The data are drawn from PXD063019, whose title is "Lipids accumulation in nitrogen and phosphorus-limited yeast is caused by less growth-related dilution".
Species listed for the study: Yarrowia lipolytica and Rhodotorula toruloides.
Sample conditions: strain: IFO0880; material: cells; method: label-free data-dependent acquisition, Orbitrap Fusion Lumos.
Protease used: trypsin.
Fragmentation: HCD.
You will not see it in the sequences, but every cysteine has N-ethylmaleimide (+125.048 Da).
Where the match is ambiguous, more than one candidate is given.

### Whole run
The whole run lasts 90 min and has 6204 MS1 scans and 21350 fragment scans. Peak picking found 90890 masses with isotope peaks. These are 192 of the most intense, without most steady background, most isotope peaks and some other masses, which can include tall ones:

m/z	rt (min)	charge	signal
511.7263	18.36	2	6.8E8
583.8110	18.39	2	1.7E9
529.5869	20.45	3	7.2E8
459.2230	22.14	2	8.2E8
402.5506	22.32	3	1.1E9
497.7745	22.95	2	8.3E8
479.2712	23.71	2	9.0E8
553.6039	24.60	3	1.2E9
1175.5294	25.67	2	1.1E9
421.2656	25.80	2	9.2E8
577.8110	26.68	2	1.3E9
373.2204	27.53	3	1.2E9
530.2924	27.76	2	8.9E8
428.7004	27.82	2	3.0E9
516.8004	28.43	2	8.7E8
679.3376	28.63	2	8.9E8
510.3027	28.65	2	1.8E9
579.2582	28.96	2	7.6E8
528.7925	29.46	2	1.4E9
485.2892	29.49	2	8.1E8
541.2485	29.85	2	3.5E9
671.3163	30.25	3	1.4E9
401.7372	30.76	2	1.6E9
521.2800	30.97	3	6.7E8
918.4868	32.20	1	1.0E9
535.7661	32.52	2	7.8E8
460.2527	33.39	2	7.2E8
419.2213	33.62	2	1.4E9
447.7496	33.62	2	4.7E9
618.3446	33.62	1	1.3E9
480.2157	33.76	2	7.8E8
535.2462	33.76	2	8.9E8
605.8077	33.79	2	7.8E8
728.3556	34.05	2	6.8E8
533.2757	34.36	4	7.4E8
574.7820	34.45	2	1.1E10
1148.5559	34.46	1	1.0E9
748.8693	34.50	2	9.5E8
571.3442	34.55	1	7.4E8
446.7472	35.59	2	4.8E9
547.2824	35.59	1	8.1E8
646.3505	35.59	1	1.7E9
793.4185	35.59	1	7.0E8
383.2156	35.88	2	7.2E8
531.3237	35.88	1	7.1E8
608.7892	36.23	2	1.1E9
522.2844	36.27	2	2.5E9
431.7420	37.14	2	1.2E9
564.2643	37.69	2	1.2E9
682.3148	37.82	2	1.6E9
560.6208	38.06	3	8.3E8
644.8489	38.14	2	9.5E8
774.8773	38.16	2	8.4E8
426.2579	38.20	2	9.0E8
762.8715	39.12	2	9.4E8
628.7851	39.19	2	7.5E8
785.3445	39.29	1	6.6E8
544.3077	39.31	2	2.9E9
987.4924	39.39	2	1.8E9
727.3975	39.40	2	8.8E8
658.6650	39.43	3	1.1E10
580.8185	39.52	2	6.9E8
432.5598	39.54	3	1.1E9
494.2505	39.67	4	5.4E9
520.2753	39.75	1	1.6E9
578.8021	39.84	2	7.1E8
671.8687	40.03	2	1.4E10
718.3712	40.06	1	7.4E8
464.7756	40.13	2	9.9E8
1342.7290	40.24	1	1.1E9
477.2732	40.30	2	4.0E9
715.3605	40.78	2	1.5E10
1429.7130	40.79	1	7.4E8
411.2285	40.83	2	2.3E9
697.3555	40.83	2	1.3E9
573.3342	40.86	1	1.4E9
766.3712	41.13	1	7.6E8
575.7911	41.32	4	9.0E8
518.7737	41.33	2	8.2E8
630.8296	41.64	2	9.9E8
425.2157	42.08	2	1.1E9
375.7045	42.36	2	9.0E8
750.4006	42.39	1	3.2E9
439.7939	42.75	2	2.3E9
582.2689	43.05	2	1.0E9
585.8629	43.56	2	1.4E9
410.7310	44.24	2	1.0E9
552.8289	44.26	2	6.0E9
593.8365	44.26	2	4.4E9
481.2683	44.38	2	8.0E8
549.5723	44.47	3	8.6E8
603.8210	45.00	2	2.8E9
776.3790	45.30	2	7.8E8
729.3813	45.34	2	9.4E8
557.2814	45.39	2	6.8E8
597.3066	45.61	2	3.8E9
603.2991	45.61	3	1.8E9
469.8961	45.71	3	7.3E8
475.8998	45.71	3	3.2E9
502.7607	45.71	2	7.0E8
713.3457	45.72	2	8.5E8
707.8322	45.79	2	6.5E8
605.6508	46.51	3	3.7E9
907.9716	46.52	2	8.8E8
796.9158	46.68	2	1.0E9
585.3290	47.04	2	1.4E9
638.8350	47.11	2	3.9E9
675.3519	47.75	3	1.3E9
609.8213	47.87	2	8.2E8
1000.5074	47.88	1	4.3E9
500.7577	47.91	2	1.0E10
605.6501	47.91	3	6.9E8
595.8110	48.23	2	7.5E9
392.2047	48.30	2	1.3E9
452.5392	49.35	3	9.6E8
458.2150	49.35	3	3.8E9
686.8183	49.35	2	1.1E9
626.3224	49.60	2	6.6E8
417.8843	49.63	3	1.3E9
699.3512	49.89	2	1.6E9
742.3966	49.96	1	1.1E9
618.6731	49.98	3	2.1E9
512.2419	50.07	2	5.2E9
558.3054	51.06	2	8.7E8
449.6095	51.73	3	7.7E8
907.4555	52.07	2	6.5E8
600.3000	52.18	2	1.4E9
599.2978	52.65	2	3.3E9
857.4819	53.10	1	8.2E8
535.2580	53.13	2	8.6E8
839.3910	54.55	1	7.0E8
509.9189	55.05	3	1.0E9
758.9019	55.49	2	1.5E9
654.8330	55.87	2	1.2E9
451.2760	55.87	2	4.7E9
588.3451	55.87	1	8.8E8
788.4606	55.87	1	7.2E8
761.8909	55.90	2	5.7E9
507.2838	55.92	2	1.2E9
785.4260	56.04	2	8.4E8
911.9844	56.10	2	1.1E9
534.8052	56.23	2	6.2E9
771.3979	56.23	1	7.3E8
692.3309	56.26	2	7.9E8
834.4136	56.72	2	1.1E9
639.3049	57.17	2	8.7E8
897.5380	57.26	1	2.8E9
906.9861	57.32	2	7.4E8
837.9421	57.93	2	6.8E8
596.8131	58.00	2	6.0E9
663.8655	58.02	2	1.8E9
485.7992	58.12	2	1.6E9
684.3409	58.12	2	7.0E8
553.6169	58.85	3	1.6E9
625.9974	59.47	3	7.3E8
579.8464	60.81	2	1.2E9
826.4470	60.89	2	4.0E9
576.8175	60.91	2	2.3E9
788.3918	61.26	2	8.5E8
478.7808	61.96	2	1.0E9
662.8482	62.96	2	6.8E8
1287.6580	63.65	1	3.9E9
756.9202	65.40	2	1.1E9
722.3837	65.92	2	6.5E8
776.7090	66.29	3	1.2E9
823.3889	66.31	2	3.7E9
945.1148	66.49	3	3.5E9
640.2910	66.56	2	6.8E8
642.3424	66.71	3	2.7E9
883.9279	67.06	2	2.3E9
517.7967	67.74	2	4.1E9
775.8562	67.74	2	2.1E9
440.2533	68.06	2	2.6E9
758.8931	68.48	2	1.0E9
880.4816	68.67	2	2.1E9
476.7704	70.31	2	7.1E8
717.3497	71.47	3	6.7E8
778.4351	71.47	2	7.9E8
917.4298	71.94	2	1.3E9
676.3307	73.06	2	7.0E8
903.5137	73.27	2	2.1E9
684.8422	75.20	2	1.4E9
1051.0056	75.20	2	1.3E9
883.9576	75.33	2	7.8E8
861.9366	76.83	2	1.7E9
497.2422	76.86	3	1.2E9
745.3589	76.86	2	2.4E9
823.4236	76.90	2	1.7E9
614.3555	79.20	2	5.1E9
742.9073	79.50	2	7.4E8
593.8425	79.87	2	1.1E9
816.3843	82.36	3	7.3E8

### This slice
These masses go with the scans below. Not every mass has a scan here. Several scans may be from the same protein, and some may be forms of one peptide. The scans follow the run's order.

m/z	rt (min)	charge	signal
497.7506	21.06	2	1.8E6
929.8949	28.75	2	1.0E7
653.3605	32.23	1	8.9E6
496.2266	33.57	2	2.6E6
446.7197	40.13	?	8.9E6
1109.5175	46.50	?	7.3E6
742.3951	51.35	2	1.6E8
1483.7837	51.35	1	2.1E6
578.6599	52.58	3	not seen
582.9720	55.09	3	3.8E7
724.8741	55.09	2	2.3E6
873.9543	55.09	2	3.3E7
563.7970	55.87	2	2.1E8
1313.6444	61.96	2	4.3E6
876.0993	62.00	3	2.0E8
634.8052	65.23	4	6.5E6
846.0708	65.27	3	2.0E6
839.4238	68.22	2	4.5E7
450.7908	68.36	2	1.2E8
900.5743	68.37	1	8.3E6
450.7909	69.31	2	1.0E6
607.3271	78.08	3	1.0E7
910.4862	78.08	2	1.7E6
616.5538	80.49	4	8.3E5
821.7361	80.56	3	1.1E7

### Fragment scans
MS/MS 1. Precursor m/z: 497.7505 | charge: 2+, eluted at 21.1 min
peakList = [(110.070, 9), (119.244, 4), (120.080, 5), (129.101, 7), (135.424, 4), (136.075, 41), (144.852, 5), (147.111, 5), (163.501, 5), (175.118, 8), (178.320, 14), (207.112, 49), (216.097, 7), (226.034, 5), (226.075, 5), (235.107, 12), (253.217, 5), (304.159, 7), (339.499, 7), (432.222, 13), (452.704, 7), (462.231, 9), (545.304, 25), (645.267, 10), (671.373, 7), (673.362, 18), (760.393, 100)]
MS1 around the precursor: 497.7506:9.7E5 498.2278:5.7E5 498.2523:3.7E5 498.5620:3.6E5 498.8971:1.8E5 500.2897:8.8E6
Candidate peptides:
* AYSQLQER: high
From: Malic enzyme (RHTO0S_02e12662g, A0A061AI53)
Fragment annotation:
- imm(Y), 136.075
- y1, 175.118
- a2, 207.112
- internal-SQ, 216.097
- b2, 235.107
- y2, 304.159
- y3, 432.222
- y7^2, 462.231
- y4, 545.304
- y5, 673.362
- y6, 760.393

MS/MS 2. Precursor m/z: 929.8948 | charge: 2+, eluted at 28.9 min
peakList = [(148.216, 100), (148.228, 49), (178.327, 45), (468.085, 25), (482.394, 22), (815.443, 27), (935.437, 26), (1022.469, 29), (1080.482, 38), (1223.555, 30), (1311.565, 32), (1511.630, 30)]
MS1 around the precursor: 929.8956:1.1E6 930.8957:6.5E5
Candidate peptides:
* EAFGGSSGSGSAGSAGMGGEAK: low
From: Proteophosphoglycan ppg4 (FGENESH: predicted gene_6.270, A0A0K3CFY7), if the peptide is right
Fragment annotation:
- y11, 935.437
- y12, 1022.469
- y15, 1223.555
- y19, 1511.630

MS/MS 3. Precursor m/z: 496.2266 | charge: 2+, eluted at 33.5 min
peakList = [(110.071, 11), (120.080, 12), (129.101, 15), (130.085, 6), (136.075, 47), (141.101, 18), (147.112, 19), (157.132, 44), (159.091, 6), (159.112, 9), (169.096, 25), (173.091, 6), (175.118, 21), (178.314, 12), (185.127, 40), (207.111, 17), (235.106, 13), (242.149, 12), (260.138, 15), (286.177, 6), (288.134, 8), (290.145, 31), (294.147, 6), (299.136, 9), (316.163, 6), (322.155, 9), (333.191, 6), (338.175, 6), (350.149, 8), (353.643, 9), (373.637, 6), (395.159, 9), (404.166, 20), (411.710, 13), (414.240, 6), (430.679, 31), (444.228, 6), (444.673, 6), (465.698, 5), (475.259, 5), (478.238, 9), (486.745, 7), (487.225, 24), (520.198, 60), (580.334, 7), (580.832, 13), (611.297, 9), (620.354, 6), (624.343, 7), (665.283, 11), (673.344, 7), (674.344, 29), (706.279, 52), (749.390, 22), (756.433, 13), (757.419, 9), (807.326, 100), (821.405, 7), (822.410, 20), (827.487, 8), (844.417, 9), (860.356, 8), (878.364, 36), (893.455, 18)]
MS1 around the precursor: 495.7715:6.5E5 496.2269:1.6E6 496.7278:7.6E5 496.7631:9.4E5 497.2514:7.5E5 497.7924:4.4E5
Candidate peptides:
* LATWDDDR: high
From: RHTO0S03e04742g1_1 (RHTO0S_03e04742g, A0A061ATU8)
Fragment annotation:
- a2, 157.132
- imm(W), 159.091
- internal-AT, 173.091
- y1, 175.118
- b2, 185.127
- internal-TW-28, 260.138
- b3, 286.177
- internal-TW, 288.134
- y2, 290.145
- y5^2, 353.643
- y6-18^2, 395.159
- y6^2, 404.166
- y7-18^2, 430.679
- precursor-18^2, 487.225
- y4, 520.198
- y5, 706.279
- y6, 807.326
- y7-18, 860.356
- y7, 878.364

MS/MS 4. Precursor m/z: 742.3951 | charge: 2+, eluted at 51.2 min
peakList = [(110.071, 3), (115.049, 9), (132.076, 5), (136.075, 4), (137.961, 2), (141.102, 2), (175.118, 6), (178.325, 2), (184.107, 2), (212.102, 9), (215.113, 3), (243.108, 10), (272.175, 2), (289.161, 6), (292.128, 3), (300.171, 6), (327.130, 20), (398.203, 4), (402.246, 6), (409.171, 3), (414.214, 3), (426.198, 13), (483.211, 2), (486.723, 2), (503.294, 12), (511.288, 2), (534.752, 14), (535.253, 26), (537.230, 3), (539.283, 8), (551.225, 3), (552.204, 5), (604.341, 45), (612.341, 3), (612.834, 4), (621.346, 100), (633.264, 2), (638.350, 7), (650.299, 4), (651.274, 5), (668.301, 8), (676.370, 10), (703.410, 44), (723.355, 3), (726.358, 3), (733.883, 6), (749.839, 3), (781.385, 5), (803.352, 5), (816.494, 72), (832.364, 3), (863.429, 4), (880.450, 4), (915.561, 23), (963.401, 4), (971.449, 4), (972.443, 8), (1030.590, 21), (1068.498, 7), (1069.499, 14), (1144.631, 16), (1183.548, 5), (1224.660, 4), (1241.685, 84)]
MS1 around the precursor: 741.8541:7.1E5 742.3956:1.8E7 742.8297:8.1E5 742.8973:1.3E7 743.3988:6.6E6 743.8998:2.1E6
Candidate peptides:
* GGQPNDVLVTTINR: high
From: Small ribosomal subunit protein uS5m (FGENESH: predicted gene_9.98, A0A0K3CNY6)
Fragment annotation:
- b2, 115.049
- y1, 175.118
- internal-PN-28, 184.107
- internal-PN, 212.102
- a3, 215.113
- b3, 243.108
- y2, 289.161
- internal-PND, 327.130
- y3, 402.246
- internal-PNDV, 426.198
- y4, 503.294
- internal-PNDVL, 539.283
- b6-18, 551.225
- b6-17, 552.204
- y5, 604.341
- y11-18^2, 612.341
- y11-17^2, 612.834
- y11^2, 621.346
- internal-PNDVLV, 638.350
- b7-17, 651.274
- b7, 668.301
- y12-18^2, 676.370
- y6, 703.410
- precursor-17^2, 733.883
- b8, 781.385
- y7, 816.494
- b9-17, 863.429
- b9, 880.450
- y8, 915.561
- y9, 1030.590
- y10, 1144.631
- y11-17, 1224.660
- y11, 1241.685

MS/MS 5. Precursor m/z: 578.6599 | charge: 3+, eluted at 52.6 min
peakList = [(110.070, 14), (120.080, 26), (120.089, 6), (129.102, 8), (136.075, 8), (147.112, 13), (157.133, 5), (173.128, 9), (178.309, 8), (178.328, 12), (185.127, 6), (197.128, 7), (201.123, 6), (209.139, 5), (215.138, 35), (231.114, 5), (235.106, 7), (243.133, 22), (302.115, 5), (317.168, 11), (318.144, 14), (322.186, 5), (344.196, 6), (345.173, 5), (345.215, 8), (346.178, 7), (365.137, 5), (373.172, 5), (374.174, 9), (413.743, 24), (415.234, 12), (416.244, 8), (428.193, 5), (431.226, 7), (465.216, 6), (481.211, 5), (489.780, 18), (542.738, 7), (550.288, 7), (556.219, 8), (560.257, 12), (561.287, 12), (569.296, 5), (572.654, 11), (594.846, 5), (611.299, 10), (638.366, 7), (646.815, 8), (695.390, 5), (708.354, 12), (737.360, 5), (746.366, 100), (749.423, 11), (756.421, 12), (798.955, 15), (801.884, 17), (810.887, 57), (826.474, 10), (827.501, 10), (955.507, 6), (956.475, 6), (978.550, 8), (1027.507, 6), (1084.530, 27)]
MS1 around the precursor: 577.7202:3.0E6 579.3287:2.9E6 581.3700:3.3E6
Candidate peptides:
* HVERPIVFPLSNPTK: high
From: Malic enzyme (RHTO0S_02e12662g, A0A061AI53)
Fragment annotation:
- imm(H), 110.070
- imm(F), 120.080
- y1-18, 129.102
- y1, 147.112
- a2, 209.139
- internal-VFP, 344.196
- y3, 345.215
- b7^2, 416.244
- b8^2, 489.780
- precursor-18^3, 572.654
- b10^2, 594.846
- b11^2, 638.366
- b12^2, 695.390
- y13^2, 749.423
- y7, 756.421
- y14^2, 798.955
- b8, 978.550

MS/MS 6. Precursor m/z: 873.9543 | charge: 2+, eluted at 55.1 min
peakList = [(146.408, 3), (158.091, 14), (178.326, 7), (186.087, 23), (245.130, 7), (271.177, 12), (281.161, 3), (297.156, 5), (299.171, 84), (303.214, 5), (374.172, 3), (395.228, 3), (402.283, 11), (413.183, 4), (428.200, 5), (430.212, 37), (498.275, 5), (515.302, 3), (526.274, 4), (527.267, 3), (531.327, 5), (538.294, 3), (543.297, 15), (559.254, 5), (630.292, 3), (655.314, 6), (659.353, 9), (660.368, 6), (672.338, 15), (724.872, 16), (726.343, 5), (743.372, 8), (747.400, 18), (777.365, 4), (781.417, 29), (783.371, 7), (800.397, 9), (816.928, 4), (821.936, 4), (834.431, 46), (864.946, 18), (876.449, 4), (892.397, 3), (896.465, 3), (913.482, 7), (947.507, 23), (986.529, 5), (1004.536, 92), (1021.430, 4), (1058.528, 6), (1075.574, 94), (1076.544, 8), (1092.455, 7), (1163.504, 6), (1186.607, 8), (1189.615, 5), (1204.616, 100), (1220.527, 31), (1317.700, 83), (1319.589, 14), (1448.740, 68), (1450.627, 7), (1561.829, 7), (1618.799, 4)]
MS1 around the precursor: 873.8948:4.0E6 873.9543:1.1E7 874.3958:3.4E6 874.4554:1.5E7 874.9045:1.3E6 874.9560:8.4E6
Candidate peptides:
* NALMLEAGLSSEEVRK: high
From: Malic enzyme (RHTO0S_02e12662g, A0A061AI53)
Fragment annotation:
- a2, 158.091
- b2, 186.087
- internal-LM, 245.130
- a3, 271.177
- b3-18, 281.161
- b3, 299.171
- y2, 303.214
- internal-MLE, 374.172
- y3, 402.283
- b4-17, 413.183
- b4, 430.212
- a5, 515.302
- b5-17, 526.274
- y4, 531.327
- y10^2, 538.294
- b5, 543.297
- b6-17, 655.314
- y12^2, 659.353
- y5, 660.368
- b6, 672.338
- y13^2, 724.872
- b7-17, 726.343
- b7, 743.372
- y6, 747.400
- y14^2, 781.417
- b8-17, 783.371
- b8, 800.397
- y15^2, 816.928
- y7, 834.431
- precursor-18^2, 864.946
- b9, 913.482
- y8, 947.507
- y9-18, 986.529
- y9, 1004.536
- y10, 1075.574
- y11-18, 1186.607
- y11, 1204.616
- y12, 1317.700
- y13, 1448.740
- y14, 1561.829
Further peaks fit a co-eluting peptide: GPAAMVGAAEDASNGSWR, charge 2, m/z 873.90; its peaks: b4 297.156, b6 527.267, y7 777.365, y9 1021.430, y11 1163.504, y12 1220.527, y13 1319.589

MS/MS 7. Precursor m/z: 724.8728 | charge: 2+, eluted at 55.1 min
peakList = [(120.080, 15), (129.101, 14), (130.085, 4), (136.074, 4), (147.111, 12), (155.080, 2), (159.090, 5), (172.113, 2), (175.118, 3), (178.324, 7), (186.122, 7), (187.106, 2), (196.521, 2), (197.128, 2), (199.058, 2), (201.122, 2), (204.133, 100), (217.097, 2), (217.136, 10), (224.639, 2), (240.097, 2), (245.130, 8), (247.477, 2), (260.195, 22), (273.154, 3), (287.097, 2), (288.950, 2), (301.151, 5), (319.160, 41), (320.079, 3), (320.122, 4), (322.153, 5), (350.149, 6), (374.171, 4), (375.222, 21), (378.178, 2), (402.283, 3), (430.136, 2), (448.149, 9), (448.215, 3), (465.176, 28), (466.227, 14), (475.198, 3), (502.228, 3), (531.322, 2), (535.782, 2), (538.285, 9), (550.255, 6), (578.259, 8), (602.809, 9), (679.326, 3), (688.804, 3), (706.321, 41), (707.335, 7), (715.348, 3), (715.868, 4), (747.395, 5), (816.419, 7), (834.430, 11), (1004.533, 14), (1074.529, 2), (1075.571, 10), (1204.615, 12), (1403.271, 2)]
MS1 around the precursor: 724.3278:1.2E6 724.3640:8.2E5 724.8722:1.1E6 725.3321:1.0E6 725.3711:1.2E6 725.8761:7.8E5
Against scan 6, the neutral mass is about 298.16 Da lighter. The two peak together, so the shorter may have broken off the longer in the ion source. The peaks in common include that scan's y3, y4, y6, y7, y9, y10, y10^2 and y11. Shifted by that mass: that scan's b5 to 245.130 (b2 here), b6 to 374.171 (b3 here), b8 to 502.228 (b5 here).
Candidate peptides:
* MLEAGLSSEEVRK: high
From: Malic enzyme (RHTO0S_02e12662g, A0A061AI53)
Fragment annotation:
- y1-18, 129.101
- y1-17, 130.085
- y1, 147.111
- a2, 217.136
- b2, 245.130
- b3, 374.171
- y3, 402.283
- b5, 502.228
- y4, 531.322
- y10^2, 538.285
- y11^2, 602.809
- precursor-18^2, 715.868
- y6, 747.395
- y7-18, 816.419
- y7, 834.430
- y9, 1004.533
- y10, 1075.571
- y11, 1204.615

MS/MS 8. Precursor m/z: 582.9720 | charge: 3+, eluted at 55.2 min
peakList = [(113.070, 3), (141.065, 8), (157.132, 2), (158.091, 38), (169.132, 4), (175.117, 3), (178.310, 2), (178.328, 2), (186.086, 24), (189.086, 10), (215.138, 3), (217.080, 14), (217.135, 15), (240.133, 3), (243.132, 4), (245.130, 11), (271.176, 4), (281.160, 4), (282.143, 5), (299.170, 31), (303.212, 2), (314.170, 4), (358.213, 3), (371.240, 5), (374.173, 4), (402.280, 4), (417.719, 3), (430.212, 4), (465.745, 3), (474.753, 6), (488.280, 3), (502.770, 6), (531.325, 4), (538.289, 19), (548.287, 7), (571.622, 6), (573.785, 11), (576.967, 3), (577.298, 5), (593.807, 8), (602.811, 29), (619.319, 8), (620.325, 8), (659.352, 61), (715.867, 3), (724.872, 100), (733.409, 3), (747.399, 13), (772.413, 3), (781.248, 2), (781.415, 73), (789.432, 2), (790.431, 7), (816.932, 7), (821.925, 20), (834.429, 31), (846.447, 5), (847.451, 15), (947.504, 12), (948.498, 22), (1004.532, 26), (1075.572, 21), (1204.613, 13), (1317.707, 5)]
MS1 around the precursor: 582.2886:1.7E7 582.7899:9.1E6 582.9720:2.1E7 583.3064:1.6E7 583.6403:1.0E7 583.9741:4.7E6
The same neutral mass as scan 6, in a different charge state and at about the same time. The peaks in common include scan 6's y10, y10^2, y11, y12, y12^2, y13^2, y14^2 and y15^2.
Candidate peptides:
* NALMLEAGLSSEEVRK: high
From: Malic enzyme (RHTO0S_02e12662g, A0A061AI53)
Fragment annotation:
- a2, 158.091
- b2, 186.086
- internal-SE-28, 189.086
- internal-LE-28, 215.138
- internal-SE, 217.080
- internal-LM-28, 217.135
- internal-LE, 243.132
- internal-LM, 245.130
- a3, 271.176
- b3-18, 281.160
- b3-17, 282.143
- b3, 299.170
- y2, 303.212
- internal-LEA, 314.170
- internal-LML, 358.213
- internal-MLE, 374.173
- y3, 402.280
- y7^2, 417.719
- b4, 430.212
- y8-17^2, 465.745
- y9^2, 502.770
- y4, 531.325
- y10^2, 538.289
- precursor-18^3, 576.967
- precursor-17^3, 577.298
- y11-18^2, 593.807
- y11^2, 602.811
- y12^2, 659.352
- y13-18^2, 715.867
- y13^2, 724.872
- y6, 747.399
- y14-18^2, 772.413
- y14^2, 781.415
- y15^2, 816.932
- y7, 834.429
- y8, 947.504
- y9, 1004.532
- y10, 1075.572
- y11, 1204.613
- y12, 1317.707

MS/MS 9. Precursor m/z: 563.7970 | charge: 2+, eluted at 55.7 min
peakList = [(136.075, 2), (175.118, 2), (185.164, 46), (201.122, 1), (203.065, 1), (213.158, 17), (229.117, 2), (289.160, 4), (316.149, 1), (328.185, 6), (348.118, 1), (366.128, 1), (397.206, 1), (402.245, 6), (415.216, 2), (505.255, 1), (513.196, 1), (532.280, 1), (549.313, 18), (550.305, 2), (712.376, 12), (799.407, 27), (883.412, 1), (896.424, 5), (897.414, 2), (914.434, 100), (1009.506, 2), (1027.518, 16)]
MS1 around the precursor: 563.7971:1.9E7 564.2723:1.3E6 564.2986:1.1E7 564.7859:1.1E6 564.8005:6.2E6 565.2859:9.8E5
Candidate peptides:
* VLDSYFINR: high
From: Galactose-proton symport (Rt10032_c06g2780, A0A511KEH0)
Fragment annotation:
- imm(Y), 136.075
- y1, 175.118
- a2, 185.164
- internal-LD-28, 201.122
- internal-DS, 203.065
- b2, 213.158
- internal-LD, 229.117
- y2, 289.160
- internal-LDS, 316.149
- b3, 328.185
- internal-DSY-18, 348.118
- internal-DSY, 366.128
- b4-18, 397.206
- y3, 402.245
- b4, 415.216
- y8-18^2, 505.255
- internal-DSYF, 513.196
- y4-17, 532.280
- y4, 549.313
- y5, 712.376
- y6, 799.407
- y7-18, 896.424
- y7-17, 897.414
- y7, 914.434
- y8-18, 1009.506
- y8, 1027.518

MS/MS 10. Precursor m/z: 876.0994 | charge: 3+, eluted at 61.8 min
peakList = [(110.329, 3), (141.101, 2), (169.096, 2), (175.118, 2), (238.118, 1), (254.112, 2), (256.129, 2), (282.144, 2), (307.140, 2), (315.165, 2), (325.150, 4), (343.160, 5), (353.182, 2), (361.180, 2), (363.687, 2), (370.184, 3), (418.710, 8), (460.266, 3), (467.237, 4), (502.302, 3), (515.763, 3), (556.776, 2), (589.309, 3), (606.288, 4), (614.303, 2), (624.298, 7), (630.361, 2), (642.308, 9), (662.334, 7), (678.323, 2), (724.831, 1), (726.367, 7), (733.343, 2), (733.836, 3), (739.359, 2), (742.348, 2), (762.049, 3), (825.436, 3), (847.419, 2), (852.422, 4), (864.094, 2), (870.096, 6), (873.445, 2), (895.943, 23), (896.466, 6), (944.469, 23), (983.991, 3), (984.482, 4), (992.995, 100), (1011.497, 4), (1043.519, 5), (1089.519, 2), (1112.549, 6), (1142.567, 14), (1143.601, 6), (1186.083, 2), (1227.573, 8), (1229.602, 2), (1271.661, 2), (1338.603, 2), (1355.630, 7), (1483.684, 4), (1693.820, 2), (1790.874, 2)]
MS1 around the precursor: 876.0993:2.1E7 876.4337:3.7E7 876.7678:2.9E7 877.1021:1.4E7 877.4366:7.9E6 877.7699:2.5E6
Candidate peptides:
* APSSPTTPPPPIQQDTDAVHEWVR: high
From: Small ribosomal subunit protein uS5m (FGENESH: predicted gene_9.98, A0A0K3CNY6)
Fragment annotation:
- a2, 141.101
- b2, 169.096
- y1, 175.118
- b3-18, 238.118
- b3, 256.129
- a4, 315.165
- b4-18, 325.150
- b4, 343.160
- y5^2, 363.687
- y3, 460.266
- internal-PPPPI, 502.302
- y9^2, 556.776
- y4, 589.309
- b7-18, 624.298
- internal-PPPPIQ, 630.361
- b7, 642.308
- y11^2, 678.323
- y5, 726.367
- y12-18^2, 733.343
- y12-17^2, 733.836
- b8, 739.359
- y12^2, 742.348
- y6, 825.436
- y14^2, 847.419
- y23^3, 852.422
- precursor-18^3, 870.096
- y15^2, 895.943
- y7, 896.466
- y16^2, 944.469
- y17-18^2, 983.991
- y17-17^2, 984.482
- y17^2, 992.995
- y8, 1011.497
- y18^2, 1043.519
- y9, 1112.549
- y20^2, 1142.567
- b12, 1143.601
- y21^2, 1186.083
- y10, 1227.573
- y22^2, 1229.602
- b13, 1271.661
- y11-17, 1338.603
- y11, 1355.630
- y12, 1483.684
- y14, 1693.820
- y15, 1790.874

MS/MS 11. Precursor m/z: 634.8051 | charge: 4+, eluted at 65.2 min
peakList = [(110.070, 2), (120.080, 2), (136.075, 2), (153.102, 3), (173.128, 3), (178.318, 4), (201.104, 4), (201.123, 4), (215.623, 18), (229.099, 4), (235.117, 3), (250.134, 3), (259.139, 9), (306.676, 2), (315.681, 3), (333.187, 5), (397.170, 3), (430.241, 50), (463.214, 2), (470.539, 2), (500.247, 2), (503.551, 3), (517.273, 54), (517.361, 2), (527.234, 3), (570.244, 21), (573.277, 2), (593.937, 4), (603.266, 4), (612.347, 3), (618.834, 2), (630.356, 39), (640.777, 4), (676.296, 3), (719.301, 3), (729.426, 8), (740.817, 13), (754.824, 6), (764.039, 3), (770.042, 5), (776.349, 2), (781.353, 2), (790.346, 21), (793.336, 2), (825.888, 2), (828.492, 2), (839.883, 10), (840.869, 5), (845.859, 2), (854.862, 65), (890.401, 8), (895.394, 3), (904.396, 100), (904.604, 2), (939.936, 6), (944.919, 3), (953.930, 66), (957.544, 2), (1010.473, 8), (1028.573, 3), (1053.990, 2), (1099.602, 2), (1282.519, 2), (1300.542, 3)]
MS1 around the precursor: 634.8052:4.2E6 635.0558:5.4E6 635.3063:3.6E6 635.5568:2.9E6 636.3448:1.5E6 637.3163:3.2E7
Candidate peptides:
* PMPHQSDFSSWHAAEVVLSPTGR: high
From: Lactonase, 7-bladed beta-propeller-domain containing protein (FGENESH: predicted gene_5.336, A0A0K3CEF4)
Fragment annotation:
- imm(H), 110.070
- imm(F), 120.080
- internal-LS-28, 173.128
- a2, 201.104
- internal-LS, 201.123
- y4^2, 215.623
- b2, 229.099
- internal-PH, 235.117
- y5-18^2, 250.134
- y5^2, 259.139
- y6-18^2, 306.676
- y6^2, 315.681
- y3, 333.187
- b7^2, 397.170
- y4, 430.241
- b4, 463.214
- y5-17, 500.247
- b13^3, 503.551
- y5, 517.273
- b14^3, 527.234
- b15^3, 570.244
- b16^3, 603.266
- y6-18, 612.347
- y12^2, 618.834
- y6, 630.356
- b12^2, 719.301
- y7, 729.426
- b13^2, 754.824
- y21^3, 770.042
- b14^2, 790.346
- b7, 793.336
- y8, 828.492
- b15-18^2, 845.859
- b15^2, 854.862
- b16-18^2, 895.394
- b16^2, 904.396
- b17-18^2, 944.919
- b17^2, 953.930
- y9, 957.544
- b18^2, 1010.473
- y10, 1028.573
- b19^2, 1053.990
- y11, 1099.602
- b11-18, 1282.519
- b11, 1300.542

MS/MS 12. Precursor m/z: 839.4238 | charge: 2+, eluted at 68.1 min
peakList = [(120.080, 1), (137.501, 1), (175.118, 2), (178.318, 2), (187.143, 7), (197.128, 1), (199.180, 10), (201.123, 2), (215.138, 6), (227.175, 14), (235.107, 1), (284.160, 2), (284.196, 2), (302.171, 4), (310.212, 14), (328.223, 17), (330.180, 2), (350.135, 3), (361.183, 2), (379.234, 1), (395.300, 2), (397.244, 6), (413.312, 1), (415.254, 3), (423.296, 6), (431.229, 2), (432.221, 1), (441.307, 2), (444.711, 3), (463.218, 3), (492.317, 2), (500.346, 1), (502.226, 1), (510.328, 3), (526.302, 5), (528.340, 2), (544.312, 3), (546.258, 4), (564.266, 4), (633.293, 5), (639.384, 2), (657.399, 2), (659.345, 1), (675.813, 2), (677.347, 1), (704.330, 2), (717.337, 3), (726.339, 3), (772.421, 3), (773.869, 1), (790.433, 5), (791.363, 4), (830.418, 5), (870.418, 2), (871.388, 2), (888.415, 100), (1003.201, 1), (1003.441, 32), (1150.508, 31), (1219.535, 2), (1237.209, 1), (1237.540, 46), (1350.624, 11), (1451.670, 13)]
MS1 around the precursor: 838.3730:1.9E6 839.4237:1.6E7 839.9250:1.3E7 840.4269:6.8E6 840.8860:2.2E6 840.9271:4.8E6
Candidate peptides:
* ILTLSFDPSASNAGER: high
From: Lactonase, 7-bladed beta-propeller-domain containing protein (FGENESH: predicted gene_5.336, A0A0K3CEF4)
Fragment annotation:
- imm(F), 120.080
- y1, 175.118
- internal-LT-28, 187.143
- internal-LT-18, 197.128
- a2, 199.180
- internal-LS, 201.123
- internal-LT, 215.138
- b2, 227.175
- internal-SF, 235.107
- internal-TLS-18, 284.160
- internal-TLS, 302.171
- b3-18, 310.212
- b3, 328.223
- internal-SFD, 350.135
- y3, 361.183
- a4, 413.312
- internal-LTLS, 415.254
- b4-18, 423.296
- y4, 432.221
- b4, 441.307
- y9^2, 444.711
- internal-LSFD, 463.218
- a5, 500.346
- y10^2, 502.226
- b5-18, 510.328
- b5, 528.340
- y5, 546.258
- y6, 633.293
- b6-18, 657.399
- y13^2, 675.813
- y7, 704.330
- y14-18^2, 717.337
- y14^2, 726.339
- b7-18, 772.421
- y15-18^2, 773.869
- b7, 790.433
- y8, 791.363
- precursor-18^2, 830.418
- y9-17, 871.388
- y9, 888.415
- y10, 1003.441
- y11, 1150.508
- y12-18, 1219.535
- y12, 1237.540
- y13, 1350.624
- y14, 1451.670

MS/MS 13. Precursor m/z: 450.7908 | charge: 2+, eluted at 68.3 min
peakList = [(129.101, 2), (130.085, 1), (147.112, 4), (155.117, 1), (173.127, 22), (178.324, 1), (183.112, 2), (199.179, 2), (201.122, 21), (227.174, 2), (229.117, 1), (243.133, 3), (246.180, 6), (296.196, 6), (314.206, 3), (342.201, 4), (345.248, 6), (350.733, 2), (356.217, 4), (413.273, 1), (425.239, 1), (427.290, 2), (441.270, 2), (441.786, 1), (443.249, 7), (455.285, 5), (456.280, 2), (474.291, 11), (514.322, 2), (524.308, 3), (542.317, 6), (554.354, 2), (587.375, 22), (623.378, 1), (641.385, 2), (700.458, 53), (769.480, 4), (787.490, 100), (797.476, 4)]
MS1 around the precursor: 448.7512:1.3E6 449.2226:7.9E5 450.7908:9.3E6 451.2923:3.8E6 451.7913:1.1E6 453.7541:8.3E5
Candidate peptides:
* ISLLEVVK: high
From: Malic enzyme (RHTO0S_02e12662g, A0A061AI53)
Fragment annotation:
- y1-18, 129.101
- y1-17, 130.085
- y1, 147.112
- a2, 173.127
- b2-18, 183.112
- internal-LL-28, 199.179
- b2, 201.122
- internal-LL, 227.174
- internal-EV, 229.117
- internal-LE, 243.133
- y2, 246.180
- b3-18, 296.196
- b3, 314.206
- internal-LEV, 342.201
- y3, 345.248
- y6^2, 350.733
- internal-LLE, 356.217
- b4, 427.290
- internal-LEVV, 441.270
- precursor-18^2, 441.786
- internal-SLLE, 443.249
- internal-LLEV, 455.285
- y4-18, 456.280
- y4, 474.291
- y5, 587.375
- y6, 700.458
- y7-18, 769.480
- y7, 787.490

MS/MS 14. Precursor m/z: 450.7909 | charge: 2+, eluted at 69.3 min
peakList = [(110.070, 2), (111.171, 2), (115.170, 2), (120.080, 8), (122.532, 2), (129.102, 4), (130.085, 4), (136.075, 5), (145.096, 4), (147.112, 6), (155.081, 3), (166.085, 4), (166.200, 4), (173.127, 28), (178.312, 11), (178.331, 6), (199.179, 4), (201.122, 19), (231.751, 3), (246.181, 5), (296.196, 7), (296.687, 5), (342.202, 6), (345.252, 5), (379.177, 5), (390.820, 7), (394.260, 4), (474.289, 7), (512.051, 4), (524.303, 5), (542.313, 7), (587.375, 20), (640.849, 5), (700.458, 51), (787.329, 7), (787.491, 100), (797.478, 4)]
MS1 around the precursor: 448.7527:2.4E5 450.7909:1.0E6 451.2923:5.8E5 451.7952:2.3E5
Same precursor as scan 13. Shared peaks include that scan's b2, y1, y2, y3, y4, y5, y6 and y7.
Candidate peptides:
* ISLLEVVK: high
From: Malic enzyme (RHTO0S_02e12662g, A0A061AI53)
Fragment annotation:
- y1-18, 129.102
- y1-17, 130.085
- y1, 147.112
- a2, 173.127
- b2, 201.122
- y2, 246.181
- b3-18, 296.196
- internal-LEV, 342.202
- y3, 345.252
- y4, 474.289
- y5, 587.375
- y6, 700.458
- y7, 787.491

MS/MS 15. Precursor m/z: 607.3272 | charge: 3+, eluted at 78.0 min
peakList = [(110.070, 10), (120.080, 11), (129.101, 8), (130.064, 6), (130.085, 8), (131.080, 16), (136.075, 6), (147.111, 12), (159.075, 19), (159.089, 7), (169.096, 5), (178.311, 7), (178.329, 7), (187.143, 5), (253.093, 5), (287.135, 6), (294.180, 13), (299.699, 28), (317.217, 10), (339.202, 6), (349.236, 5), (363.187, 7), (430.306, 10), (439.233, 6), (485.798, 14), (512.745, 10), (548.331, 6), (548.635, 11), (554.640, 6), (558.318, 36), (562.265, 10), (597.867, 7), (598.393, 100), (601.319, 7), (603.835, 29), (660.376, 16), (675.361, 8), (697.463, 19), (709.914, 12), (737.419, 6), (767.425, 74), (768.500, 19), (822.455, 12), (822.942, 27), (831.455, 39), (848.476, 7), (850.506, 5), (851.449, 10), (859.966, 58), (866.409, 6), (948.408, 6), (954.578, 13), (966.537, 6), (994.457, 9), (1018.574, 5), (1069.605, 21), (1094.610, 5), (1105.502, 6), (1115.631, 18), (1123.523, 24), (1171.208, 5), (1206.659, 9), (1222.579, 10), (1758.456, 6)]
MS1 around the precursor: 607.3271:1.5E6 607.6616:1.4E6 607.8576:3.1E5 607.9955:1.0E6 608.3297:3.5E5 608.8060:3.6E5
Candidate peptides:
* TGQDVIHDWAVPALGLK: high
From: Cytochrome c oxidase subunit 2 (FGENESH: predicted gene_4.2, A0A0K3CCV0)
Fragment annotation:
- imm(H), 110.070
- y1-18, 129.101
- y1-17, 130.085
- a2, 131.080
- y1, 147.111
- b2, 159.075
- imm(W), 159.089
- internal-PA, 169.096
- internal-HD, 253.093
- b3, 287.135
- y6^2, 299.699
- y3, 317.217
- internal-AVPA, 339.202
- y7^2, 349.236
- y4, 430.306
- y15^3, 554.640
- b10^2, 562.265
- y6, 598.393
- precursor-18^3, 601.319
- y11^2, 603.835
- y12^2, 660.376
- y7, 697.463
- y13^2, 709.914
- y14^2, 767.425
- y8, 768.500
- y15-18^2, 822.455
- y15-17^2, 822.942
- y15^2, 831.455
- y16-17^2, 851.449
- y16^2, 859.966
- b8, 866.409
- y9, 954.578
- y10, 1069.605
- b10-18, 1105.502
- b10, 1123.523
- y11, 1206.659
- b11, 1222.579

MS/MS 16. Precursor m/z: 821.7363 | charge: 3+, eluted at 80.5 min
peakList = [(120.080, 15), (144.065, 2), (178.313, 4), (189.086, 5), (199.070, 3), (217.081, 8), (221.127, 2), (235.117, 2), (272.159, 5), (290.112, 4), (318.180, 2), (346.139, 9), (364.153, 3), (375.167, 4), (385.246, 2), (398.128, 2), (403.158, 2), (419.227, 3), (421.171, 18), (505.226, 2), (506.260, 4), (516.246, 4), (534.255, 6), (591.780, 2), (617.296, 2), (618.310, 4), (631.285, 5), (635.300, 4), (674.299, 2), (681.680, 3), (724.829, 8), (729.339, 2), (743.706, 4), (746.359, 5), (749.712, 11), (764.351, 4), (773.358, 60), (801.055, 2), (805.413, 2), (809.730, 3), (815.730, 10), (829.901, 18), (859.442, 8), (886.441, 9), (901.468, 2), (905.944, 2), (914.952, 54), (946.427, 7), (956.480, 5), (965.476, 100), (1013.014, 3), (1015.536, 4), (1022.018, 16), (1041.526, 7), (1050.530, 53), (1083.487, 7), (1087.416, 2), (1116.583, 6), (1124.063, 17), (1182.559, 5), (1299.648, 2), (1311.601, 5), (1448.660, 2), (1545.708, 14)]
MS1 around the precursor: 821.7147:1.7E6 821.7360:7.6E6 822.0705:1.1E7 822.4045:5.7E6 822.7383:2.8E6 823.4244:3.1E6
Candidate peptides:
* DTFGLTGLLPHEVHSLDQQCK: high
From: Malic enzyme (RHTO0S_02e12662g, A0A061AI53)
Fragment annotation:
- imm(F), 120.080
- a2, 189.086
- b2-18, 199.070
- b2, 217.081
- internal-PH, 235.117
- internal-GLT, 272.159
- internal-FGL, 318.180
- b3-18, 346.139
- b3, 364.153
- y2, 375.167
- internal-LTGL, 385.246
- b4-18, 403.158
- internal-TFGL, 419.227
- b4, 421.171
- a5, 506.260
- b5-18, 516.246
- b5, 534.255
- y9^2, 591.780
- b6-18, 617.296
- y4, 631.285
- b6, 635.300
- y11^2, 724.829
- y19^3, 749.712
- y12-18^2, 764.351
- y12^2, 773.358
- b8, 805.413
- precursor-18^3, 815.730
- y13^2, 829.901
- b16^2, 859.442
- y14^2, 886.441
- y15-18^2, 905.944
- y15^2, 914.952
- y7, 946.427
- y16^2, 965.476
- y17-18^2, 1013.014
- b10, 1015.536
- y17^2, 1022.018
- y18-18^2, 1041.526
- y18^2, 1050.530
- y8, 1083.487
- y19^2, 1124.063
- y9, 1182.559
- y10, 1311.601
- y11, 1448.660
- y12, 1545.708

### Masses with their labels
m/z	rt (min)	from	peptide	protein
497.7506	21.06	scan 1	AYSQLQER	Malic enzyme (A0A061AI53)
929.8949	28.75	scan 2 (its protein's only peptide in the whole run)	EAFGGSSGSGSAGSAGMGGEAK (uncertain)	Proteophosphoglycan ppg4 (A0A0K3CFY7), if the peptide is right (rests on one peptide)
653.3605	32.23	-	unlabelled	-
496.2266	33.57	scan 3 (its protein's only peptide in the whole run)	LATWDDDR	RHTO0S03e04742g1_1 (A0A061ATU8) (rests on one peptide)
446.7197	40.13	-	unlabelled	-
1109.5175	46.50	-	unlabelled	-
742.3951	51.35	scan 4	GGQPNDVLVTTINR	Small ribosomal subunit protein uS5m (A0A0K3CNY6)
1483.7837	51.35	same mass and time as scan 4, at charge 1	GGQPNDVLVTTINR	Small ribosomal subunit protein uS5m (A0A0K3CNY6)
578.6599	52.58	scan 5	HVERPIVFPLSNPTK	Malic enzyme (A0A061AI53)
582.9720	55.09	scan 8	NALMLEAGLSSEEVRK	Malic enzyme (A0A061AI53)
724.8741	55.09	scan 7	MLEAGLSSEEVRK	Malic enzyme (A0A061AI53)
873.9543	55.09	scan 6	NALMLEAGLSSEEVRK	Malic enzyme (A0A061AI53)
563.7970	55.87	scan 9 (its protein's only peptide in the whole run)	VLDSYFINR	Galactose-proton symport (A0A511KEH0) (rests on one peptide)
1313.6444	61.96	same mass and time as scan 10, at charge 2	APSSPTTPPPPIQQDTDAVHEWVR	Small ribosomal subunit protein uS5m (A0A0K3CNY6)
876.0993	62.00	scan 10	APSSPTTPPPPIQQDTDAVHEWVR	Small ribosomal subunit protein uS5m (A0A0K3CNY6)
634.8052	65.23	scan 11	PMPHQSDFSSWHAAEVVLSPTGR	Lactonase, 7-bladed beta-propeller-domain containing protein (A0A0K3CEF4)
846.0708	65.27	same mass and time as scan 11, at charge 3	PMPHQSDFSSWHAAEVVLSPTGR	Lactonase, 7-bladed beta-propeller-domain containing protein (A0A0K3CEF4)
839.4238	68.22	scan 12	ILTLSFDPSASNAGER	Lactonase, 7-bladed beta-propeller-domain containing protein (A0A0K3CEF4)
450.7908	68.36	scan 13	ISLLEVVK	Malic enzyme (A0A061AI53)
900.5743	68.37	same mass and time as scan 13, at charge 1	ISLLEVVK	Malic enzyme (A0A061AI53)
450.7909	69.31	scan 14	ISLLEVVK	Malic enzyme (A0A061AI53)
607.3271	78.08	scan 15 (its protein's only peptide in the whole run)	TGQDVIHDWAVPALGLK	Cytochrome c oxidase subunit 2 (A0A0K3CCV0) (rests on one peptide)
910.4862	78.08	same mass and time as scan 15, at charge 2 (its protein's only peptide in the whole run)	TGQDVIHDWAVPALGLK	Cytochrome c oxidase subunit 2 (A0A0K3CCV0) (rests on one peptide)
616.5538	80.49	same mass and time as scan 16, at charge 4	DTFGLTGLLPHEVHSLDQQCK	Malic enzyme (A0A061AI53)
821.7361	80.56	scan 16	DTFGLTGLLPHEVHSLDQQCK	Malic enzyme (A0A061AI53)

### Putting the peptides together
- Scans 1, 5, 6, 7, 8, 13, 14 and 16: 6 peptides of Malic enzyme (RHTO0S_02e12662g, A0A061AI53). These scans cover residues 100-120, 122-129, 379-394, 438-445 and 473-487 of its 634 residues.
- Scans 4 and 10: 2 peptides of Small ribosomal subunit protein uS5m (FGENESH: predicted gene_9.98, A0A0K3CNY6). These scans cover residues 30-53 and 111-124 of its 992 residues.
- Scans 11 and 12: 2 peptides of Lactonase, 7-bladed beta-propeller-domain containing protein (FGENESH: predicted gene_5.336, A0A0K3CEF4). These scans cover residues 15-30 and 268-290 of its 409 residues.